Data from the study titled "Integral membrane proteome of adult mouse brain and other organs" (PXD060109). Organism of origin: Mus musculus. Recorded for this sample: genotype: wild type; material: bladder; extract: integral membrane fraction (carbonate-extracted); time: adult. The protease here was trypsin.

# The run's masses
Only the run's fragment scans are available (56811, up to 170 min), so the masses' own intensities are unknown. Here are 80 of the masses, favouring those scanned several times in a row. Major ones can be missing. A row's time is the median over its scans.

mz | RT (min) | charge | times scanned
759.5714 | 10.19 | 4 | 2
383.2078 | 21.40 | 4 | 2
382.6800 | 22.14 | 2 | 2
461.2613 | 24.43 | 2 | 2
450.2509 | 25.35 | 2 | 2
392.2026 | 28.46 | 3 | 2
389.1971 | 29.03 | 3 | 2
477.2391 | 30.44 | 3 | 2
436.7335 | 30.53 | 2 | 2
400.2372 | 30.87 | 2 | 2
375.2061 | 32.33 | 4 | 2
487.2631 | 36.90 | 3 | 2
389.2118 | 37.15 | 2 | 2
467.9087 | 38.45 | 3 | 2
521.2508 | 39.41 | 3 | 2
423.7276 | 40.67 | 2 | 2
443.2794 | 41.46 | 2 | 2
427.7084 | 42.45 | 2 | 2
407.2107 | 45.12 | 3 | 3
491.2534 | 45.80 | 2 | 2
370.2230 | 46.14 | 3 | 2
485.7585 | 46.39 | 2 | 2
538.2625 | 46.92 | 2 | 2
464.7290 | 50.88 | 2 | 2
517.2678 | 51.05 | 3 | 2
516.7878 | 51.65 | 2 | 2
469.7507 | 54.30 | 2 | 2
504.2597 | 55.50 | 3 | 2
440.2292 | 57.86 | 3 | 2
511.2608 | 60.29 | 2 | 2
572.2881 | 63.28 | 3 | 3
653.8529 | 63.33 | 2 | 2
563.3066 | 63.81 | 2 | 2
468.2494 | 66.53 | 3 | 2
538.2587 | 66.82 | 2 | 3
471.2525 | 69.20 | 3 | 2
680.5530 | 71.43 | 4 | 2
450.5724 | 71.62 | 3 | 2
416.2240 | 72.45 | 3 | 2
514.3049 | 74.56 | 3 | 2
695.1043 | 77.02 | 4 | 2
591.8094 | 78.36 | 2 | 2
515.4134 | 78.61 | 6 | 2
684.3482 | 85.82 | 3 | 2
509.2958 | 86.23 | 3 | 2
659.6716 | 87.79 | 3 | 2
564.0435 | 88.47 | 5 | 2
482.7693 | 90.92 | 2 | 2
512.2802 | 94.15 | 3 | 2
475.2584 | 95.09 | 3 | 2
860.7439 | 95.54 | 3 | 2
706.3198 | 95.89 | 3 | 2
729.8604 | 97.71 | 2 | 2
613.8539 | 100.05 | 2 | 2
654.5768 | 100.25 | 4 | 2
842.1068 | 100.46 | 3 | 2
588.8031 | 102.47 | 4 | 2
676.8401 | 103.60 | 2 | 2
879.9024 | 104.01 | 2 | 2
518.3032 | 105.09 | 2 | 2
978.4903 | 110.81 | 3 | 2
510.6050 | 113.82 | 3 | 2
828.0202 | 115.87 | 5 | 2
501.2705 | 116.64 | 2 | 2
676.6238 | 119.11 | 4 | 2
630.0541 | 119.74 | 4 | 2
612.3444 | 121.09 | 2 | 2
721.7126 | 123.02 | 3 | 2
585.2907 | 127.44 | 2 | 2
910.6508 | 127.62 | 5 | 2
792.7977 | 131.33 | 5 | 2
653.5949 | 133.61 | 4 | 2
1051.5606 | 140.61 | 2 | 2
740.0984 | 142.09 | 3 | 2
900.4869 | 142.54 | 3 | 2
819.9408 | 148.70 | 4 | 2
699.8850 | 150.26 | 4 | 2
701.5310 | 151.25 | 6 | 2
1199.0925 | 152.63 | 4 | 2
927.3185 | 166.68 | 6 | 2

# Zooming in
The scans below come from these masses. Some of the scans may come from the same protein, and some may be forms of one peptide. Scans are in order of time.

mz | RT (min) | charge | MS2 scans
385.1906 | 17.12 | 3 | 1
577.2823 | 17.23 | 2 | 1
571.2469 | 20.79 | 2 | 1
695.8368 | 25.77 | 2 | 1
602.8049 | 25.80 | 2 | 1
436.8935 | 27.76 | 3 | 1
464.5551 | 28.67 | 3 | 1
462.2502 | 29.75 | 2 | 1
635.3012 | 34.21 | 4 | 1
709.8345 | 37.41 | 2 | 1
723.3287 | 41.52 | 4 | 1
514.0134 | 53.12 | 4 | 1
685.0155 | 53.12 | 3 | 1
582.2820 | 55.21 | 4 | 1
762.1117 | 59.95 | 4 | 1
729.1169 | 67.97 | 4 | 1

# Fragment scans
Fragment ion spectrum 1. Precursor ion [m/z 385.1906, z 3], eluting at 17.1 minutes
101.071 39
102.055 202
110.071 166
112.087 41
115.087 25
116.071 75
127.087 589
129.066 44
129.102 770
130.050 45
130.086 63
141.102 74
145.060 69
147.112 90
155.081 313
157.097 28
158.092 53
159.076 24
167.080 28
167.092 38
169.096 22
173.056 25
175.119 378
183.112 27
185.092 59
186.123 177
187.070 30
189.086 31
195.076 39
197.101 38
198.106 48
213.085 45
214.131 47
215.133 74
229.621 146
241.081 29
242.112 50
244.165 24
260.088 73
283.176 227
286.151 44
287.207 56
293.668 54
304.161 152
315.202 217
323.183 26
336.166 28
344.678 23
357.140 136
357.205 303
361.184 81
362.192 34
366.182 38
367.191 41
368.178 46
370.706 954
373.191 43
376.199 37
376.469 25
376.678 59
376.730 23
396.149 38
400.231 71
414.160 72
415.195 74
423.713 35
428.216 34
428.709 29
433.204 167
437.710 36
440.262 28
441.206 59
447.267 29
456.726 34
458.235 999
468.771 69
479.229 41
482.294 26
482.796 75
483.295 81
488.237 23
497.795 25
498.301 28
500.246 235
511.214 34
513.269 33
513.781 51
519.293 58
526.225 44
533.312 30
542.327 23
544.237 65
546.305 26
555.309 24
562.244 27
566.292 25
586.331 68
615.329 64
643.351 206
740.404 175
Peak identities:
y1 +R: 175.119
y2 +E: 304.161
y3 +G: 361.184
y4 +P: 458.235
y4(2+): 229.621
y5 +K: 586.331
y5(2+): 293.668
y6 +G: 643.351
y7 +P: 740.404
y7(2+): 370.706
y8(2+) +D: 428.216
y9(2+) +G: 456.726
y10(2+) +S: 500.246
y11(3+) +P: 366.182
b2 +GP: 155.081
b3 +S: 242.112
b5 +GD: 414.160
b6 +P: 511.214
y1-NH3: 158.092
y2-H2O: 286.151
y4-NH3: 441.206
y7-NH3(2+): 362.192
b5-H2O: 396.149
a2: 127.087
int SG: 145.060
int PS-CO: 157.097
int GE-CO: 159.076
int PS-H2O: 167.080
int GD: 173.056
int PS: 185.092
int GK: 186.123
int GE: 187.070
int DP: 213.085
int SGD: 260.088
int PGK: 283.176
int PSGD: 357.140
int PGKPGE: 566.292
E immonium: 102.055
R-NH3 immonium: 112.087
Peptide: GPSGDPGKPGER (0.99)

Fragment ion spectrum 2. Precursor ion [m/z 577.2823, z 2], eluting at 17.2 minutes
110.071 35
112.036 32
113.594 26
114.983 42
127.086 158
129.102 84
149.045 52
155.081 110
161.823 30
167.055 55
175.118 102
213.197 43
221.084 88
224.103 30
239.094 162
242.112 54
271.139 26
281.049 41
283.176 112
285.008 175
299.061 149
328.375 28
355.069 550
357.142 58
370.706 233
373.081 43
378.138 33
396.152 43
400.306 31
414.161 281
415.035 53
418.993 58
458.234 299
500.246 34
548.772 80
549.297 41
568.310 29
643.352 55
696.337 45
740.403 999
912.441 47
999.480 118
Same neutral mass as scan 1, at another charge and at about the same time. Shared peaks include scan 1's b3, b5, y1, y4, y6, y7, y7(2+) and y10(2+).
Peak identities:
y1 +R: 175.118
y4 +PGE: 458.234
y6 +GK: 643.352
y7 +P: 740.403
y7(2+): 370.706
y10 +SGD: 999.480
y10(2+): 500.246
y11(2+) +P: 548.772
b2 +GP: 155.081
b3 +S: 242.112
b5 +GD: 414.161
b3-H2O: 224.103
b5-H2O: 396.152
a2: 127.086
int PGK: 283.176
int PSGD: 357.142
Peptide: GPSGDPGKPGER (0.99)

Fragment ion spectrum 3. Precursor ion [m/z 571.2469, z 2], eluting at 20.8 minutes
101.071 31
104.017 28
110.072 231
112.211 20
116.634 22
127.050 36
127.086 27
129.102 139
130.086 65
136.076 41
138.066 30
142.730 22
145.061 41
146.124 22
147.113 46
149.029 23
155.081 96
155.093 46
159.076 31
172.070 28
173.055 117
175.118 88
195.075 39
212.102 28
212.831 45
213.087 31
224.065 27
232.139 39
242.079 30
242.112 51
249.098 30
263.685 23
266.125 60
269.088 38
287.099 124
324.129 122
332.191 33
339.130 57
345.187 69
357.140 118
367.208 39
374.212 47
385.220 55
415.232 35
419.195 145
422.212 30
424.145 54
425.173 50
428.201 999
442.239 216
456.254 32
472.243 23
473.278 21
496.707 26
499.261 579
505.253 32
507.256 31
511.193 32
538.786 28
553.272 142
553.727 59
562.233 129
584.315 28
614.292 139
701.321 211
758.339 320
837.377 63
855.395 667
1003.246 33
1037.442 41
Peak identities:
y1 +R: 175.118
y2 +G: 232.139
y3 +P(ox): 345.187
y4 +P: 442.239
y5 +G: 499.261
y6 +D: 614.292
y7 +S: 701.321
y8 +G: 758.339
y9 +P: 855.395
y9(2+): 428.201
b2 +DG: 173.055
b3 +N: 287.099
y9-H2O: 837.377
y9-H2O(2+): 419.195
b3-H2O: 269.088
b5-NH3: 424.145
a2: 145.061
int PG-CO: 127.086
int PG: 155.081
int GN: 172.070
int NP: 212.102
int PGS: 242.112
int PGSD: 357.140
Peptide: DGNPGSDGPP(ox)GR (0.75)

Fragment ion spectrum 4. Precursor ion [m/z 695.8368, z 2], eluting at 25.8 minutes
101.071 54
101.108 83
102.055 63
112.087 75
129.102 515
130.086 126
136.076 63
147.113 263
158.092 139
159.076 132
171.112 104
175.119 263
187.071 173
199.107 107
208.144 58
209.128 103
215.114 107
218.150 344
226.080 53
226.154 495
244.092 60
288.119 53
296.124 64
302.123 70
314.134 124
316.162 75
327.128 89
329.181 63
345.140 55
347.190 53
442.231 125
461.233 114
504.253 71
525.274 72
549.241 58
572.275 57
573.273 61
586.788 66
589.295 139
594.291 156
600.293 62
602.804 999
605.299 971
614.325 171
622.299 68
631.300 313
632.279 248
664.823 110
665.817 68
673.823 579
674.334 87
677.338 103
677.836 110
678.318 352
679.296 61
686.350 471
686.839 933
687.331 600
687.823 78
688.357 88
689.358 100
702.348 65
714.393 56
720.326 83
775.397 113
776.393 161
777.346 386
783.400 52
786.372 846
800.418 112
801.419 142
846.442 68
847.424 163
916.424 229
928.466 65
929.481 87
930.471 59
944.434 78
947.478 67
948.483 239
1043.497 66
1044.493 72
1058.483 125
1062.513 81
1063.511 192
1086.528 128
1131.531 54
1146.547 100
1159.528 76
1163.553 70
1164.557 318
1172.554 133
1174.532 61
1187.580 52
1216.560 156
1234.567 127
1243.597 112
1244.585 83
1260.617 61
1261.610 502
Peak identities:
y1 +R: 175.119
y5: 504.253
y6 +T: 605.299
y7 +D: 720.326
y8 +G: 777.346
y12(2+): 602.804
b2 +GE: 187.071
b3 +T: 288.119
b4 +G: 345.140
b6 +LR: 614.325
b8 +GD: 786.372
b10 +TG: 944.434
b11 +N: 1058.483
b12 +T: 1159.528
b13 +G: 1216.560
y1-NH3: 158.092
y2-NH3: 215.114
y3-NH3: 316.162
y9-NH3: 916.424
y11-NH3: 1086.528
y12-NH3: 1187.580
y12-NH3(2+): 594.291
b4-H2O: 327.128
a2: 159.076
a12: 1131.531
int GL: 171.112
E immonium: 102.055
R-NH3 immonium: 112.087
Peptide: GETGLRGDTGNTGR (0.99)

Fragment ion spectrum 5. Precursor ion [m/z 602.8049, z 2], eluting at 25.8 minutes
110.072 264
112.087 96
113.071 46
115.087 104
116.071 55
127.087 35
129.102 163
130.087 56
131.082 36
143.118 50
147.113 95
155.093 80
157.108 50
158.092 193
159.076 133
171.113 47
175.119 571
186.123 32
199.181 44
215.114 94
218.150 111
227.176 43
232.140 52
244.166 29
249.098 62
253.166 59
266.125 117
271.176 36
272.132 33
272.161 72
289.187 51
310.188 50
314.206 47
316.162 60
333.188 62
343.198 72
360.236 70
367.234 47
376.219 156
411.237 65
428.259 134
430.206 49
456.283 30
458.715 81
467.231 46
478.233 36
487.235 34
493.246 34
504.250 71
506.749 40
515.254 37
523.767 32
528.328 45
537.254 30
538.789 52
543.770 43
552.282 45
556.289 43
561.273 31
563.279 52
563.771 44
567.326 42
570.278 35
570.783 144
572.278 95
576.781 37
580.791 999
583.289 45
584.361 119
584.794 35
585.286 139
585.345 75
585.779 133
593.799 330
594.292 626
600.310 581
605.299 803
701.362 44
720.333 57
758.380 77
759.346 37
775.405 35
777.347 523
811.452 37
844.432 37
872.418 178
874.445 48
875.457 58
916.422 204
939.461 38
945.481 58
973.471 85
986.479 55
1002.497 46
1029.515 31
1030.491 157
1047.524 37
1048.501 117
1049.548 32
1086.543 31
Against scan 4, the neutral mass is about 186.06 Da lighter. Shared peaks include scan 4's y1, y5, y6, y7 and y8. Shifted by that mass: scan 4's b4 to 159.076 (b2 here), b6 to 428.259 (b4 here), b8 to 600.310 (b6 here), b10 to 758.380 (b8 here), b11 to 872.418 (b9 here).
Peak identities:
y1 +R: 175.119
y2 +G: 232.140
y3 +T: 333.188
y5 +GN: 504.250
y6 +T: 605.299
y7 +D: 720.333
y8 +G: 777.347
y9(2+) +R: 467.231
y10(2+) +L: 523.767
y11(2+) +G: 552.282
b2 +TG: 159.076
b3 +L: 272.161
b4 +R: 428.259
b6 +GD: 600.310
b7 +T: 701.362
b8 +G: 758.380
b9 +N: 872.418
b10 +T: 973.471
b10(2+): 487.235
b11 +G: 1030.491
y1-H2O: 157.108
y1-NH3: 158.092
y2-NH3: 215.114
y3-NH3: 316.162
y4-NH3: 430.206
y8-H2O: 759.346
y9-NH3: 916.422
y9-NH3(2+): 458.715
y10-NH3: 1029.515
y10-NH3(2+): 515.254
y11-NH3(2+): 543.770
b4-NH3: 411.237
b6-NH3: 583.289
b10-H2O(2+): 478.233
b11-H2O(2+): 506.749
a2: 131.082
a3: 244.166
a9: 844.432
a10: 945.481
a11: 1002.497
parent-H2O(2+): 593.799
parent-NH3(2+): 594.292
int GL-CO: 143.118
int GL: 171.113
R-NH3 immonium: 112.087
Peptide: TGLRGDTGNTGR (0.99)

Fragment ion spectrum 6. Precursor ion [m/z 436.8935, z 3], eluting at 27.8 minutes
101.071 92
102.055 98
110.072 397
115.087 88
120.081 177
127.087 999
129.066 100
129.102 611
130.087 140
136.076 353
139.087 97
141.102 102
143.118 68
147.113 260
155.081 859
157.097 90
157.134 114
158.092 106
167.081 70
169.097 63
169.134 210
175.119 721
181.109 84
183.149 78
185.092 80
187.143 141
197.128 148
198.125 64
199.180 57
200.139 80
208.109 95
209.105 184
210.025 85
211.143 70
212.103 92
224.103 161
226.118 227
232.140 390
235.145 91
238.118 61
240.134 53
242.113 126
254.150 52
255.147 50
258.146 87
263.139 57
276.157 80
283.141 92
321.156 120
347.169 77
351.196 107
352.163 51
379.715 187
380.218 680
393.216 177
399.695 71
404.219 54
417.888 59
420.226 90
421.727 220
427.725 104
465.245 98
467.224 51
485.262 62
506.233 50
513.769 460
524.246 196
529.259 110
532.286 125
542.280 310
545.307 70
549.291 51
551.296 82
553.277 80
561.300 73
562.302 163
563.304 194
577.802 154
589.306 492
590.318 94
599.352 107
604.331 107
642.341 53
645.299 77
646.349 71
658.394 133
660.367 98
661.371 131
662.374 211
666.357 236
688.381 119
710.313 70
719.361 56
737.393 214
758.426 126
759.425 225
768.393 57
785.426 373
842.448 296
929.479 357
Peak identities:
y1 +R: 175.119
y2 +G: 232.140
y3 +D: 347.169
y4 +K(cam): 532.286
y5 +G: 589.306
y7 +PV: 785.426
y7(2+): 393.216
y8 +G: 842.448
y8(2+): 421.727
y9 +S: 929.479
y9(2+): 465.245
y10(2+) +P: 513.769
y11(2+) +G: 542.280
y12(2+) +A: 577.802
y13(3+) +P: 417.888
b2 +GP: 155.081
b3 +A: 226.118
b4 +G: 283.141
b6 +PS: 467.224
b7 +G: 524.246
y1-NH3: 158.092
y7-NH3: 768.393
b3-H2O: 208.109
b7-H2O: 506.233
a2: 127.087
a3: 198.125
a4: 255.147
int AG-CO: 101.071
int AG: 129.066
int VG-CO: 129.102
int PA-CO: 141.102
int VG: 157.097
int PS-H2O: 167.081
int PA: 169.097
int PV-CO: 169.134
int PS: 185.092
int PV: 197.128
int GPS-H2O: 224.103
int GPS: 242.113
int GPV: 254.150
Peptide: GPAGPSGPVGK(cam)DGR (0.80); GPAGPSGPVGKD(cam)GR (0.10)

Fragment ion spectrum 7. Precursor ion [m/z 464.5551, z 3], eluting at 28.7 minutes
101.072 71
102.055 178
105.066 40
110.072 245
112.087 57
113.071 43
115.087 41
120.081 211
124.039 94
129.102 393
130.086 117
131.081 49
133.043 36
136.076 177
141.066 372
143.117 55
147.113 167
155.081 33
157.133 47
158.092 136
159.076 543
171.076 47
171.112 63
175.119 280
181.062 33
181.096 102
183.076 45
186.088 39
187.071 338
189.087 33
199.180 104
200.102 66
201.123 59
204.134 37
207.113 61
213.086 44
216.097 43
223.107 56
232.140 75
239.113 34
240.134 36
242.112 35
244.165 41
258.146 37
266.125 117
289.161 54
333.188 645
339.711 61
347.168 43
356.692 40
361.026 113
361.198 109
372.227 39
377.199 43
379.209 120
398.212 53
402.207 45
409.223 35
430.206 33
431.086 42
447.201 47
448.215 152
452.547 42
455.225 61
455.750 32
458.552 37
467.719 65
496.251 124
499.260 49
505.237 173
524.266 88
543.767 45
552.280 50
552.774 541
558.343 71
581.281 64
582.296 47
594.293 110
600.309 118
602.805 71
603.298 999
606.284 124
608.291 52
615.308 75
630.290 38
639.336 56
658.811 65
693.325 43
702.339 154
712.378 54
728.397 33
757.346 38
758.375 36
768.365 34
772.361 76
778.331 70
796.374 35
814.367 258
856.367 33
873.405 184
Relative to scan 4, the neutral mass is about 0.98 Da heavier. Shared peaks include scan 4's b2 and y1. Shifted by that mass, divided by the ion's charge: scan 4's y5 to 505.237, y6 to 606.284, y8 to 778.331, y12(2+) to 603.298.
Peak identities:
y1 +R: 175.119
y2 +G: 232.140
y3 +T: 333.188
y4 +N(deam): 448.215
y5 +G: 505.237
y6 +T: 606.284
y8 +GD: 778.331
y9(2+) +R: 467.719
y10(2+) +L: 524.266
y11(2+) +G: 552.774
y12(2+) +T: 603.298
b2 +GE: 187.071
y1-NH3: 158.092
y4-H2O: 430.206
y4-NH3(2+): 216.097
y11-H2O(2+): 543.767
y12-H2O(2+): 594.293
y13-H2O(2+): 658.811
b8-H2O: 768.365
a2: 159.076
parent-H2O(3+): 458.552
int GL-CO: 143.117
int GL: 171.112
E immonium: 102.055
R-NH3 immonium: 112.087
Peptide: GETGLRGDTGN(deam)TGR (0.99)

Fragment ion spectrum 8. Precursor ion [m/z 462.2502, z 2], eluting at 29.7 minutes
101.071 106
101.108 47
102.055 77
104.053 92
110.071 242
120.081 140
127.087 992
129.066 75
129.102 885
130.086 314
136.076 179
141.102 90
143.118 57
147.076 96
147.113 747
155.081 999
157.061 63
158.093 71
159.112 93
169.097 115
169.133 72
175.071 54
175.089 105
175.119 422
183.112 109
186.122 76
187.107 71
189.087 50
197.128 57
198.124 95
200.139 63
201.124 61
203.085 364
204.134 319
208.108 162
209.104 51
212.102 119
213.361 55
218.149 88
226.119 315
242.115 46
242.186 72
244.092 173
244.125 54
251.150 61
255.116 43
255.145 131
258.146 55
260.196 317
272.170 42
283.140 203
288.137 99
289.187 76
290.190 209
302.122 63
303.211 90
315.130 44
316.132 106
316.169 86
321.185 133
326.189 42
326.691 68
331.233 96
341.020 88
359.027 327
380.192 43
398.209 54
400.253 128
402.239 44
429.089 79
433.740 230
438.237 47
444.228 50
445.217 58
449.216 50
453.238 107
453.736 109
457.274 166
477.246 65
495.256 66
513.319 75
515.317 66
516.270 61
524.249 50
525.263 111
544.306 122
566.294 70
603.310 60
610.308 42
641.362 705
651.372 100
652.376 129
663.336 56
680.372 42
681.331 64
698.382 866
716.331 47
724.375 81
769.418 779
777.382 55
Peak identities:
y1 +K: 147.113
y2 +G: 204.134
y4 +PV: 400.253
y5 +G: 457.274
y6 +S: 544.306
y7 +P: 641.362
y7(2+): 321.185
y8 +G: 698.382
y9 +A: 769.418
y10(2+) +P: 433.740
b2 +GP: 155.081
b3 +A: 226.119
b4 +G: 283.140
b5 +P: 380.192
b7 +SG: 524.249
b10 +PVG: 777.382
y1-H2O: 129.102
y1-NH3: 130.086
y2-H2O: 186.122
y2-NH3: 187.107
y8-H2O: 680.372
b3-H2O: 208.108
b6-H2O: 449.216
a2: 127.087
a3: 198.124
a4: 255.145
parent-NH3(2+): 453.736
int AG-CO: 101.071
int AG: 129.066
int PA-CO: 141.102
int PA: 169.097
int PV-CO: 169.133
int PV: 197.128
int GPS: 242.115
int PSGPV: 438.237
int PSGPVG: 495.256
K immonium: 101.108
Peptide: GPAGPSGPVGK (0.99)

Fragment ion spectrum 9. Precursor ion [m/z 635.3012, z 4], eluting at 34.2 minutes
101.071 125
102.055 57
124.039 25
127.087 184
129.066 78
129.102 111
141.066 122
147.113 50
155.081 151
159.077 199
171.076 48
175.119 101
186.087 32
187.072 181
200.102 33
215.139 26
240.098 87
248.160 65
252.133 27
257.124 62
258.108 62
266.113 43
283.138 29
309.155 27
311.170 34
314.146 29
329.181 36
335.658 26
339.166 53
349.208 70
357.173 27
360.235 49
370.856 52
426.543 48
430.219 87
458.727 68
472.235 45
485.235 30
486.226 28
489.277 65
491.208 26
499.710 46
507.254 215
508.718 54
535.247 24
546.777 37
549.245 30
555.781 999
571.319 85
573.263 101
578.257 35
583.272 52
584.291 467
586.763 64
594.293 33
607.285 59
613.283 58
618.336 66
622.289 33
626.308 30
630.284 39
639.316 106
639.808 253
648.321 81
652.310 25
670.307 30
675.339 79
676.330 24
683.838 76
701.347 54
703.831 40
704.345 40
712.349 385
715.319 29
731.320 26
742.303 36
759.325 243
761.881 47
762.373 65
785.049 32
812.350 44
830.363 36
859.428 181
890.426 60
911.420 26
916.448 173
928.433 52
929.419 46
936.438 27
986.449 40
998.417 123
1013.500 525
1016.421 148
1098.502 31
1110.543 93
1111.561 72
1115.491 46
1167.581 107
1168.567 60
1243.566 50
Peak identities:
y1 +R: 175.119
y3 +GK: 360.235
y4 +E: 489.277
y6 +GE: 675.339
y7 +S: 762.373
y8 +P: 859.428
y8(2+): 430.219
y9 +G: 916.448
y9(2+): 458.727
y10 +P: 1013.500
y10(2+): 507.254
y11 +P: 1110.543
y11(2+): 555.781
y11(3+): 370.856
y12 +G: 1167.581
y12(2+): 584.291
y13(2+) +Q: 648.321
y14(2+) +A: 683.838
y15(2+) +G: 712.349
y16(2+) +V: 761.881
y19(2+) +P(ox)GS: 890.426
b2 +GE: 187.072
b6: 573.263
b7 +G: 630.284
b8 +E: 759.325
b11 +P(ox)GS: 1016.421
b11(2+): 508.718
b12 +V: 1115.491
b13(2+) +G: 586.763
b14 +A: 1243.566
y11-H2O(2+): 546.777
y13-H2O(2+): 639.316
y13-NH3(2+): 639.808
y15-NH3(2+): 703.831
b8-NH3: 742.303
b11-H2O: 998.417
b11-H2O(2+): 499.710
b12-H2O(2+): 549.245
b14-H2O(2+): 613.283
a2: 159.077
int GP-CO: 127.087
int GA: 129.066
int GP: 155.081
int P(ox)G: 171.076
int QG: 186.087
int AQ: 200.102
int P(ox)GS-H2O: 240.098
int GPP: 252.133
int GAQ: 257.124
int P(ox)GS: 258.108
int QGP: 283.138
int GPPG: 309.155
int GAQG: 314.146
int PGPS: 339.166
int P(ox)GSVGA: 485.235
Q immonium: 101.071
E immonium: 102.055
Peptide: GESGNKGEP(ox)GSVGAQGPPGPSGEEGKR (0.70)

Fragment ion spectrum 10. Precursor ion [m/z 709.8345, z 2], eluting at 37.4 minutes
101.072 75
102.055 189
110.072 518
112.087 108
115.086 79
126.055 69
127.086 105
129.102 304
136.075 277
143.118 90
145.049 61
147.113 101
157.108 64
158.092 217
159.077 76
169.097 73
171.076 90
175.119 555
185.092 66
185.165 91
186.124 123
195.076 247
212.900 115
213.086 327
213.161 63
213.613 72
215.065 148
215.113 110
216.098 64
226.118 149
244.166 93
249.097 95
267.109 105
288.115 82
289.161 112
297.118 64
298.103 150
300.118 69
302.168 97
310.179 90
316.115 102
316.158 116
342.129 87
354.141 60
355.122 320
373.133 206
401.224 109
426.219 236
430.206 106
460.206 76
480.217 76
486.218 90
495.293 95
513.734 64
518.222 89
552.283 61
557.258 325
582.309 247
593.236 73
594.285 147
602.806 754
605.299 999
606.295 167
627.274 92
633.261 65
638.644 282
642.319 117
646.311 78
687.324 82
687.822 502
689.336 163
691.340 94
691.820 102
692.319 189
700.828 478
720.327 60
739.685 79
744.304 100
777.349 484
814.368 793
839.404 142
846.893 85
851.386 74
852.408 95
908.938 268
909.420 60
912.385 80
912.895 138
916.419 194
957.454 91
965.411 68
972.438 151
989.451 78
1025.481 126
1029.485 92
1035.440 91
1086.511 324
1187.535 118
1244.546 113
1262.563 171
Compared with scan 4, the neutral mass is about 28.00 Da heavier. Recurring here: that scan's y1, y6, y7, y8 and y12(2+). Moved by the same mass: that scan's b2 to 215.065, b3 to 316.115, b4 to 373.133, b6 to 642.319, b8 to 814.368.
Peak identities:
y1 +R: 175.119
y6: 605.299
y7 +D: 720.327
y8 +G: 777.349
y11(2+) +GLR: 552.283
y12(2+) +T: 602.806
b2 +(fo)-GE: 215.065
b3 +T: 316.115
b4 +G: 373.133
b5 +L: 486.218
b6 +R: 642.319
b8 +GD: 814.368
b10 +TG: 972.438
b12 +NT: 1187.535
b13 +G: 1244.546
y1-H2O: 157.108
y1-NH3: 158.092
y2-NH3: 215.113
y3-NH3: 316.158
y4-NH3: 430.206
y9-NH3: 916.419
y12-NH3(2+): 594.285
b3-H2O: 298.103
b4-H2O: 355.122
a3: 288.115
parent-H2O(2+): 700.828
int TG: 159.077
int NT: 216.098
E immonium: 102.055
R-NH3 immonium: 112.087
Peptide: (fo)-GETGLRGDTGNTGR (0.85)

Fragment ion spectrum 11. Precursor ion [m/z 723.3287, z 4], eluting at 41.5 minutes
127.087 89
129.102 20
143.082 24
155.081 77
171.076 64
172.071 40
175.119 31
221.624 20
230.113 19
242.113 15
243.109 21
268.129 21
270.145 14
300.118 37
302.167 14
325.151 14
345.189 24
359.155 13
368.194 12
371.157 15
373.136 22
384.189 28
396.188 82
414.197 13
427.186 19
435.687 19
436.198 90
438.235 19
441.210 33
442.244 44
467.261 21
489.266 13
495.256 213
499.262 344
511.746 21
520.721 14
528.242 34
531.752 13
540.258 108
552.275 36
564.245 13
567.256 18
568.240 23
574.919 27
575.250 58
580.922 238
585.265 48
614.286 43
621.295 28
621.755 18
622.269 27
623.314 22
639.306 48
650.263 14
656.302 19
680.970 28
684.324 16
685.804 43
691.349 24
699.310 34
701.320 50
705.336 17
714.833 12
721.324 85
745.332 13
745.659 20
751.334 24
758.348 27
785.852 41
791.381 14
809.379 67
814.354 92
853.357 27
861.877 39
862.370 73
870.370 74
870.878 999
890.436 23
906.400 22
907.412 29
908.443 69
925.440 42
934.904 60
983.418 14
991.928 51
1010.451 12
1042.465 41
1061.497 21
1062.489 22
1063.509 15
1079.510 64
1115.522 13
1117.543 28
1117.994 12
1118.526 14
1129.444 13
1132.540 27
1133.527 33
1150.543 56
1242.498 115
Peak identities:
y1 +R: 175.119
y3 +P(ox)G: 345.189
y4 +P: 442.244
y4(2+): 221.624
y5 +G: 499.262
y6 +D: 614.286
y7 +S: 701.320
y8 +G: 758.348
y9(2+) +P(ox): 436.198
y11 +GN: 1042.465
y14(2+) +GRD: 685.804
y15(2+) +A: 721.324
y16(2+) +E: 785.852
y17(2+) +G: 814.354
y18(2+) +P(ox): 870.878
y18(3+): 580.922
y19(2+) +A: 906.400
y20(2+) +G: 934.904
y21(2+) +N: 991.928
y24(3+) +P(ox)GV: 751.334
b2 +GP: 155.081
b3 +P(ox): 268.129
b4 +G: 325.151
b5 +A: 396.188
b6 +V: 495.256
b7 +G: 552.275
b8 +S: 639.306
b10 +P(ox)G: 809.379
b11 +V: 908.443
b13 +NG: 1079.510
b14 +A: 1150.543
b23(2+): 1010.451
y8-NH3(2+): 371.157
y18-H2O(2+): 861.877
y18-NH3(2+): 862.370
y21-NH3(2+): 983.418
y24-NH3(2+): 1117.994
b8-H2O: 621.295
b11-H2O: 890.436
b13-H2O: 1061.497
b13-NH3: 1062.489
b14-H2O: 1132.540
b14-NH3: 1133.527
a2: 127.087
a5: 368.194
a6: 467.261
int P(ox)G-CO: 143.082
int P(ox)G: 171.076
int NG: 172.071
int P(ox)GA: 242.113
int NGA: 243.109
int P(ox)GV: 270.145
int P(ox)GE: 300.118
int P(ox)GSD: 373.136
int P(ox)GVN: 384.189
int PP(ox)GAV: 438.235
int P(ox)GVNG: 441.210
Peptide: GPP(ox)GAVGSP(ox)GVNGAP(ox)GEAGRDGNP(ox)GSDGPP(ox)GR (0.65)

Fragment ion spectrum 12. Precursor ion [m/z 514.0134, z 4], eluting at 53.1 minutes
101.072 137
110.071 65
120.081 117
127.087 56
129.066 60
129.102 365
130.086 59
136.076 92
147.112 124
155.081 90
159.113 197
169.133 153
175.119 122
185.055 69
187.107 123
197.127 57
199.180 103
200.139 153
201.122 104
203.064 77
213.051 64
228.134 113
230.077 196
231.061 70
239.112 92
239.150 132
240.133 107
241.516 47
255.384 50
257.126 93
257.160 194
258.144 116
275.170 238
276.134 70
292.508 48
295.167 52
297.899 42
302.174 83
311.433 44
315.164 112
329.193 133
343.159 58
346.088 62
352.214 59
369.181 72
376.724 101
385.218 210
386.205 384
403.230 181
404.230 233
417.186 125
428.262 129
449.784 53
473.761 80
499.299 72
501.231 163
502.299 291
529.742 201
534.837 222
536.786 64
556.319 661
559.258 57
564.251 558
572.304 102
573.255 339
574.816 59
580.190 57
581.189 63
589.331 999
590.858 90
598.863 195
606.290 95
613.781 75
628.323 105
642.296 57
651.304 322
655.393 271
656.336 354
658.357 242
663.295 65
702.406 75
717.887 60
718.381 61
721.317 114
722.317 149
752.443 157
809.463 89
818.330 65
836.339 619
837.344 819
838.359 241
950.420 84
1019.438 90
Peak identities:
y1 +R: 175.119
y3 +GP: 329.193
y4 +V: 428.262
y5 +A: 499.299
y6 +G: 556.319
y7 +V: 655.393
y8 +P: 752.443
y8(2+): 376.724
y9 +G: 809.463
b8(2+): 417.186
b10(2+) +PA: 501.231
b11(2+) +G: 529.742
b12(2+) +S: 573.255
b14(2+) +VG: 651.304
b12-H2O(2+): 564.251
b13-H2O(2+): 613.781
b14-H2O(2+): 642.296
int VGA: 228.134
int AGSV: 315.164
H immonium: 110.071
Peptide: (fo)-HGNRGEPGPAGSVGPVGAVGPR (0.75)

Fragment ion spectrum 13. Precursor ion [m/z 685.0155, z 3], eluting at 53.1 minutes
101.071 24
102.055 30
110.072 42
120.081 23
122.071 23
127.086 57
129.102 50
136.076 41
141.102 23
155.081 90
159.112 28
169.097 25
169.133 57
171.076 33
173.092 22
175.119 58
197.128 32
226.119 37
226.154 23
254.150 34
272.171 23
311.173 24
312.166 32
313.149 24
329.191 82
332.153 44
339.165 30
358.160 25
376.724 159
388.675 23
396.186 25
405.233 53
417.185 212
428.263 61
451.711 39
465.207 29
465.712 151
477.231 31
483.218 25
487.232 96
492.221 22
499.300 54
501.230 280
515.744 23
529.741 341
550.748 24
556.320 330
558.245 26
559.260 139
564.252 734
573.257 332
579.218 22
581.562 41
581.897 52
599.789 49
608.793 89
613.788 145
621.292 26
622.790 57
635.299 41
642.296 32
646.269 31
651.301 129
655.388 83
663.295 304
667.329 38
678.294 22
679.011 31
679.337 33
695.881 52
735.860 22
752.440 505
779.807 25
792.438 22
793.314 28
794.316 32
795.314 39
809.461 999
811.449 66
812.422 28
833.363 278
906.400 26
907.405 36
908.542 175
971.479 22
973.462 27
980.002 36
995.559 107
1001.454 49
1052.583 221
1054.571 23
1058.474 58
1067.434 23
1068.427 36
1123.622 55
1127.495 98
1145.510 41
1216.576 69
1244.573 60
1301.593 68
Peak identities:
y1 +R: 175.119
y2 +P: 272.171
y3 +G: 329.191
y4 +V: 428.263
y5 +A: 499.300
y6 +G: 556.320
y7 +V: 655.388
y8 +P: 752.440
y8(2+): 376.724
y9 +G: 809.461
y9(2+): 405.233
y11 +SV: 995.559
y12 +G: 1052.583
y13 +A: 1123.622
b7(2+): 388.675
b8 +G: 833.363
b8(2+): 417.185
b9(2+) +P: 465.712
b10 +A: 1001.454
b10(2+): 501.230
b11 +G: 1058.474
b11(2+): 529.741
b12 +S: 1145.510
b12(2+): 573.257
b13 +V: 1244.573
b13(2+): 622.790
b14 +G: 1301.593
b14(2+): 651.301
y3-NH3: 312.166
y9-NH3: 792.438
b10-H2O(2+): 492.221
b12-H2O: 1127.495
b12-H2O(2+): 564.252
b13-H2O(2+): 613.788
b14-H2O(2+): 642.296
a10: 973.462
a13: 1216.576
parent-H2O(3+): 679.011
parent-NH3(3+): 679.337
int PG-CO: 127.086
int PA-CO: 141.102
int PG: 155.081
int PA: 169.097
int PV-CO: 169.133
int PV: 197.128
int GPA: 226.119
int VGP: 254.150
int GPVG: 311.173
int PAGS: 313.149
E immonium: 102.055
H immonium: 110.072
Peptide: (fo)-HGNRGEPGPAGSVGPVGAVGPR (0.70)

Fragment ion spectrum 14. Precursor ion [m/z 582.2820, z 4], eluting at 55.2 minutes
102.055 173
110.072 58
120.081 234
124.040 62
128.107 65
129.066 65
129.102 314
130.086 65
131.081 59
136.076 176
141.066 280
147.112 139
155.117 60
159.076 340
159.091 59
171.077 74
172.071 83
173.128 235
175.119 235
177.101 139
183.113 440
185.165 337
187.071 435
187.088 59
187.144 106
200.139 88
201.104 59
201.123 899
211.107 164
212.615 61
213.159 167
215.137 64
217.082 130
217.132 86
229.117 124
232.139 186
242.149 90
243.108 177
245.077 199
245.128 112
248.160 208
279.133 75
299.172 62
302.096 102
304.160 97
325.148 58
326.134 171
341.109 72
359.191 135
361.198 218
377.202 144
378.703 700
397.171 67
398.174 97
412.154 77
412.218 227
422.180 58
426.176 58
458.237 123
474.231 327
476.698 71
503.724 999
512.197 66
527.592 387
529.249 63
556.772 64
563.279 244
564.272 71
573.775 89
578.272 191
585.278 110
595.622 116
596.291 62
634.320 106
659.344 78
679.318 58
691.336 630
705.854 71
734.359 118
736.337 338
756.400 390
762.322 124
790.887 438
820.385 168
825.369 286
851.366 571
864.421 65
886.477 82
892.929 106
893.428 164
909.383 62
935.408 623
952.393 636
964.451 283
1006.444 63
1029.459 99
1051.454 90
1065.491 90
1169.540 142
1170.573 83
Peak identities:
y1 +R: 175.119
y2 +E: 304.160
y4 +P(ox)G: 474.231
y6 +GK: 659.344
y7 +P: 756.400
y7(2+): 378.703
y11(2+): 556.772
y12 +G: 1169.540
y12(2+): 585.278
y14(2+) +P(ox)K: 705.854
y15(2+) +G: 734.359
y16(2+) +P(ox): 790.887
y16(3+): 527.592
y17(2+) +F: 864.421
y18(2+) +G: 892.929
y18(3+): 595.622
b2 +GE: 187.071
b11: 1029.459
b18-H2O(2+): 825.369
a2: 159.076
int AGN: 243.108
int GP(ox)K: 299.172
int P(ox)GP(ox)K: 412.218
E immonium: 102.055
F immonium: 120.081
y18(2+) isotope: 893.428
Peptide: GEAGNIGFP(ox)GP(ox)KGPSGDPGKP(ox)GER (0.70); GEAGNIGFP(ox)GP(ox)KGPSGDP(ox)GKPGER (0.05)

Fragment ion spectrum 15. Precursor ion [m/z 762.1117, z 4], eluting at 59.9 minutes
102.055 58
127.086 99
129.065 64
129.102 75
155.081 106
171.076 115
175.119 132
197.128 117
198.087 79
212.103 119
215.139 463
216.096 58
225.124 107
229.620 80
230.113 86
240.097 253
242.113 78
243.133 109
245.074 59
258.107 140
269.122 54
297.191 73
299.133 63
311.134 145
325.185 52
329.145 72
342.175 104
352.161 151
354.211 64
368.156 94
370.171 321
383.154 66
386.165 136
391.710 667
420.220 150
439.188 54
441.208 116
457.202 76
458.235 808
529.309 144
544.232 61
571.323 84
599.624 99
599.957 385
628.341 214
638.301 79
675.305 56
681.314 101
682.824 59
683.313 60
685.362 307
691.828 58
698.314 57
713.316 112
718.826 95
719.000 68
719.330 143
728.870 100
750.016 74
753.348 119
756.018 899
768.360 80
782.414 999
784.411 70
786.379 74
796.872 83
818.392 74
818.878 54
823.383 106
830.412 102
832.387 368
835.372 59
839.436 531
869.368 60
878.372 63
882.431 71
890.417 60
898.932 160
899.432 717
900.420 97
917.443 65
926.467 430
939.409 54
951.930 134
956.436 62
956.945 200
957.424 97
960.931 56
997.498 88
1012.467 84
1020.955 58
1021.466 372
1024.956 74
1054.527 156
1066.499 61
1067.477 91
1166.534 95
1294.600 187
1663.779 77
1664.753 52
Peak identities:
y1 +R: 175.119
y4 +PGE: 458.235
y4(2+): 229.620
y5 +L: 571.323
y6 +G: 628.341
y7 +G: 685.362
y8 +P: 782.414
y8(2+): 391.710
y9 +G: 839.436
y9(2+): 420.220
y10 +S: 926.467
y11 +A: 997.498
y12 +G: 1054.527
y16(2+): 691.828
b2 +GP: 155.081
b3 +S: 242.113
b4 +G: 299.133
b5 +A: 370.171
b17(2+): 718.826
b18(2+) +V: 768.360
b19(2+) +G: 796.872
b20 +A: 1663.779
b20(2+): 832.387
b23(2+) +P(ox)GS: 960.931
b25(2+) +AG: 1024.956
b32(2+): 1294.600
y4-NH3: 441.208
y16-H2O(2+): 682.824
b5-H2O: 352.161
b20-H2O(2+): 823.383
b23-H2O(2+): 951.930
a2: 127.086
a5: 342.175
int GA: 129.065
int P(ox)G: 171.076
int SGA-H2O: 198.087
int GPG: 212.103
int SGA: 216.096
int GEA-H2O: 240.097
int GEA: 258.107
int GPGG: 269.122
int PGGL: 325.185
int SGAP(ox): 329.145
int P(ox)GPD: 383.154
int P(ox)GSAG: 386.165
int P(ox)GSAGA: 457.202
E immonium: 102.055
b17(2+) isotope: 719.330
Peptide: GPSGAP(ox)GPDGNKGEAGAVGAP(ox)GSAGASGPGGLPGER (0.45); GP(ox)SGAPGPDGNKGEAGAVGAP(ox)GSAGASGPGGLPGER (0.05)

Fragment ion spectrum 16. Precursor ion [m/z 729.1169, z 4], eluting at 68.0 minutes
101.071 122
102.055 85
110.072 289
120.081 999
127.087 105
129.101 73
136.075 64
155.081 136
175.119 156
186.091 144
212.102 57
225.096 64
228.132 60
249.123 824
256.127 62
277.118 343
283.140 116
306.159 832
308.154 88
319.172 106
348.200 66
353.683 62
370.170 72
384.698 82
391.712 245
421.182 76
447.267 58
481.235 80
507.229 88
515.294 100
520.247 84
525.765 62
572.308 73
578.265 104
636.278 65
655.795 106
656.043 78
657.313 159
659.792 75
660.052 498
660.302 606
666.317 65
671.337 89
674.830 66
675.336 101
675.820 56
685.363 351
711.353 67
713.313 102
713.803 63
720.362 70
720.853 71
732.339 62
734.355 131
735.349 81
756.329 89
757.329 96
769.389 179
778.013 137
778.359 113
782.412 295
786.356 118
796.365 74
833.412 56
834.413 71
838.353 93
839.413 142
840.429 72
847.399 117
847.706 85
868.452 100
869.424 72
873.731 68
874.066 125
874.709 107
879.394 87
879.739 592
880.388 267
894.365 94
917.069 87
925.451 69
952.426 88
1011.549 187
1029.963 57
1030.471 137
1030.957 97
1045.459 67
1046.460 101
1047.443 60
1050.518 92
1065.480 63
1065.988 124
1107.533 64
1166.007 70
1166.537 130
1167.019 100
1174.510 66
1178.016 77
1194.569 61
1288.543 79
Peak identities: nothing assigned
Peptide: not identified

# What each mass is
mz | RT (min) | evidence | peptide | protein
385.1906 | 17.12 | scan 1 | GPSGDPGKPGER | Col1a2
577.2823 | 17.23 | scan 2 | GPSGDPGKPGER | Col1a2
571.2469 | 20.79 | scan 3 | DGNPGSDGPP(ox)GR (uncertain) | Col1a2, if the peptide is right
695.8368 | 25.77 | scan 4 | GETGLRGDTGNTGR | Col1a2
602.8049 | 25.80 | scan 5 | TGLRGDTGNTGR | Col1a2
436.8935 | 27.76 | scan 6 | GPAGPSGPVGK(cam)DGR (site uncertain) | Col1a2
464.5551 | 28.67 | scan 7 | GETGLRGDTGN(deam)TGR | Col1a2
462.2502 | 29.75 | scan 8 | GPAGPSGPVGK | Col1a2
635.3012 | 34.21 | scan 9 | GESGNKGEP(ox)GSVGAQGPPGPSGEEGKR (uncertain) | Col1a2, if the peptide is right
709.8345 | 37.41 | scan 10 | (fo)-GETGLRGDTGNTGR | Col1a2
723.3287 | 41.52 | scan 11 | GPP(ox)GAVGSP(ox)GVNGAP(ox)GEAGRDGNP(ox)GSDGPP(ox)GR (uncertain) | Col1a2, if the peptide is right
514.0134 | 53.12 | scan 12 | (fo)-HGNRGEPGPAGSVGPVGAVGPR (uncertain) | Col1a2, if the peptide is right
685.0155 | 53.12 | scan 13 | (fo)-HGNRGEPGPAGSVGPVGAVGPR (uncertain) | Col1a2, if the peptide is right
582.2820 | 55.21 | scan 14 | GEAGNIGFP(ox)GP(ox)KGPSGDPGKP(ox)GER (uncertain) | Col1a2, if the peptide is right
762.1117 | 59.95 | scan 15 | GPSGAP(ox)GPDGNKGEAGAVGAP(ox)GSAGASGPGGLPGER (only a guess) | Col1a2, if the peptide is right
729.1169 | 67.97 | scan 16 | not assigned | -

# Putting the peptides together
- Scans 1, 2, 4, 5, 6, 7, 8 and 10: 5 peptides of Collagen alpha-2(I) chain (Col1a2, Q01149). These scans cover residues 505-516, 664-677 and 1060-1073 of its 1372 residues. Scans 3, 9, 11, 12, 13, 14 and 15 may belong here too.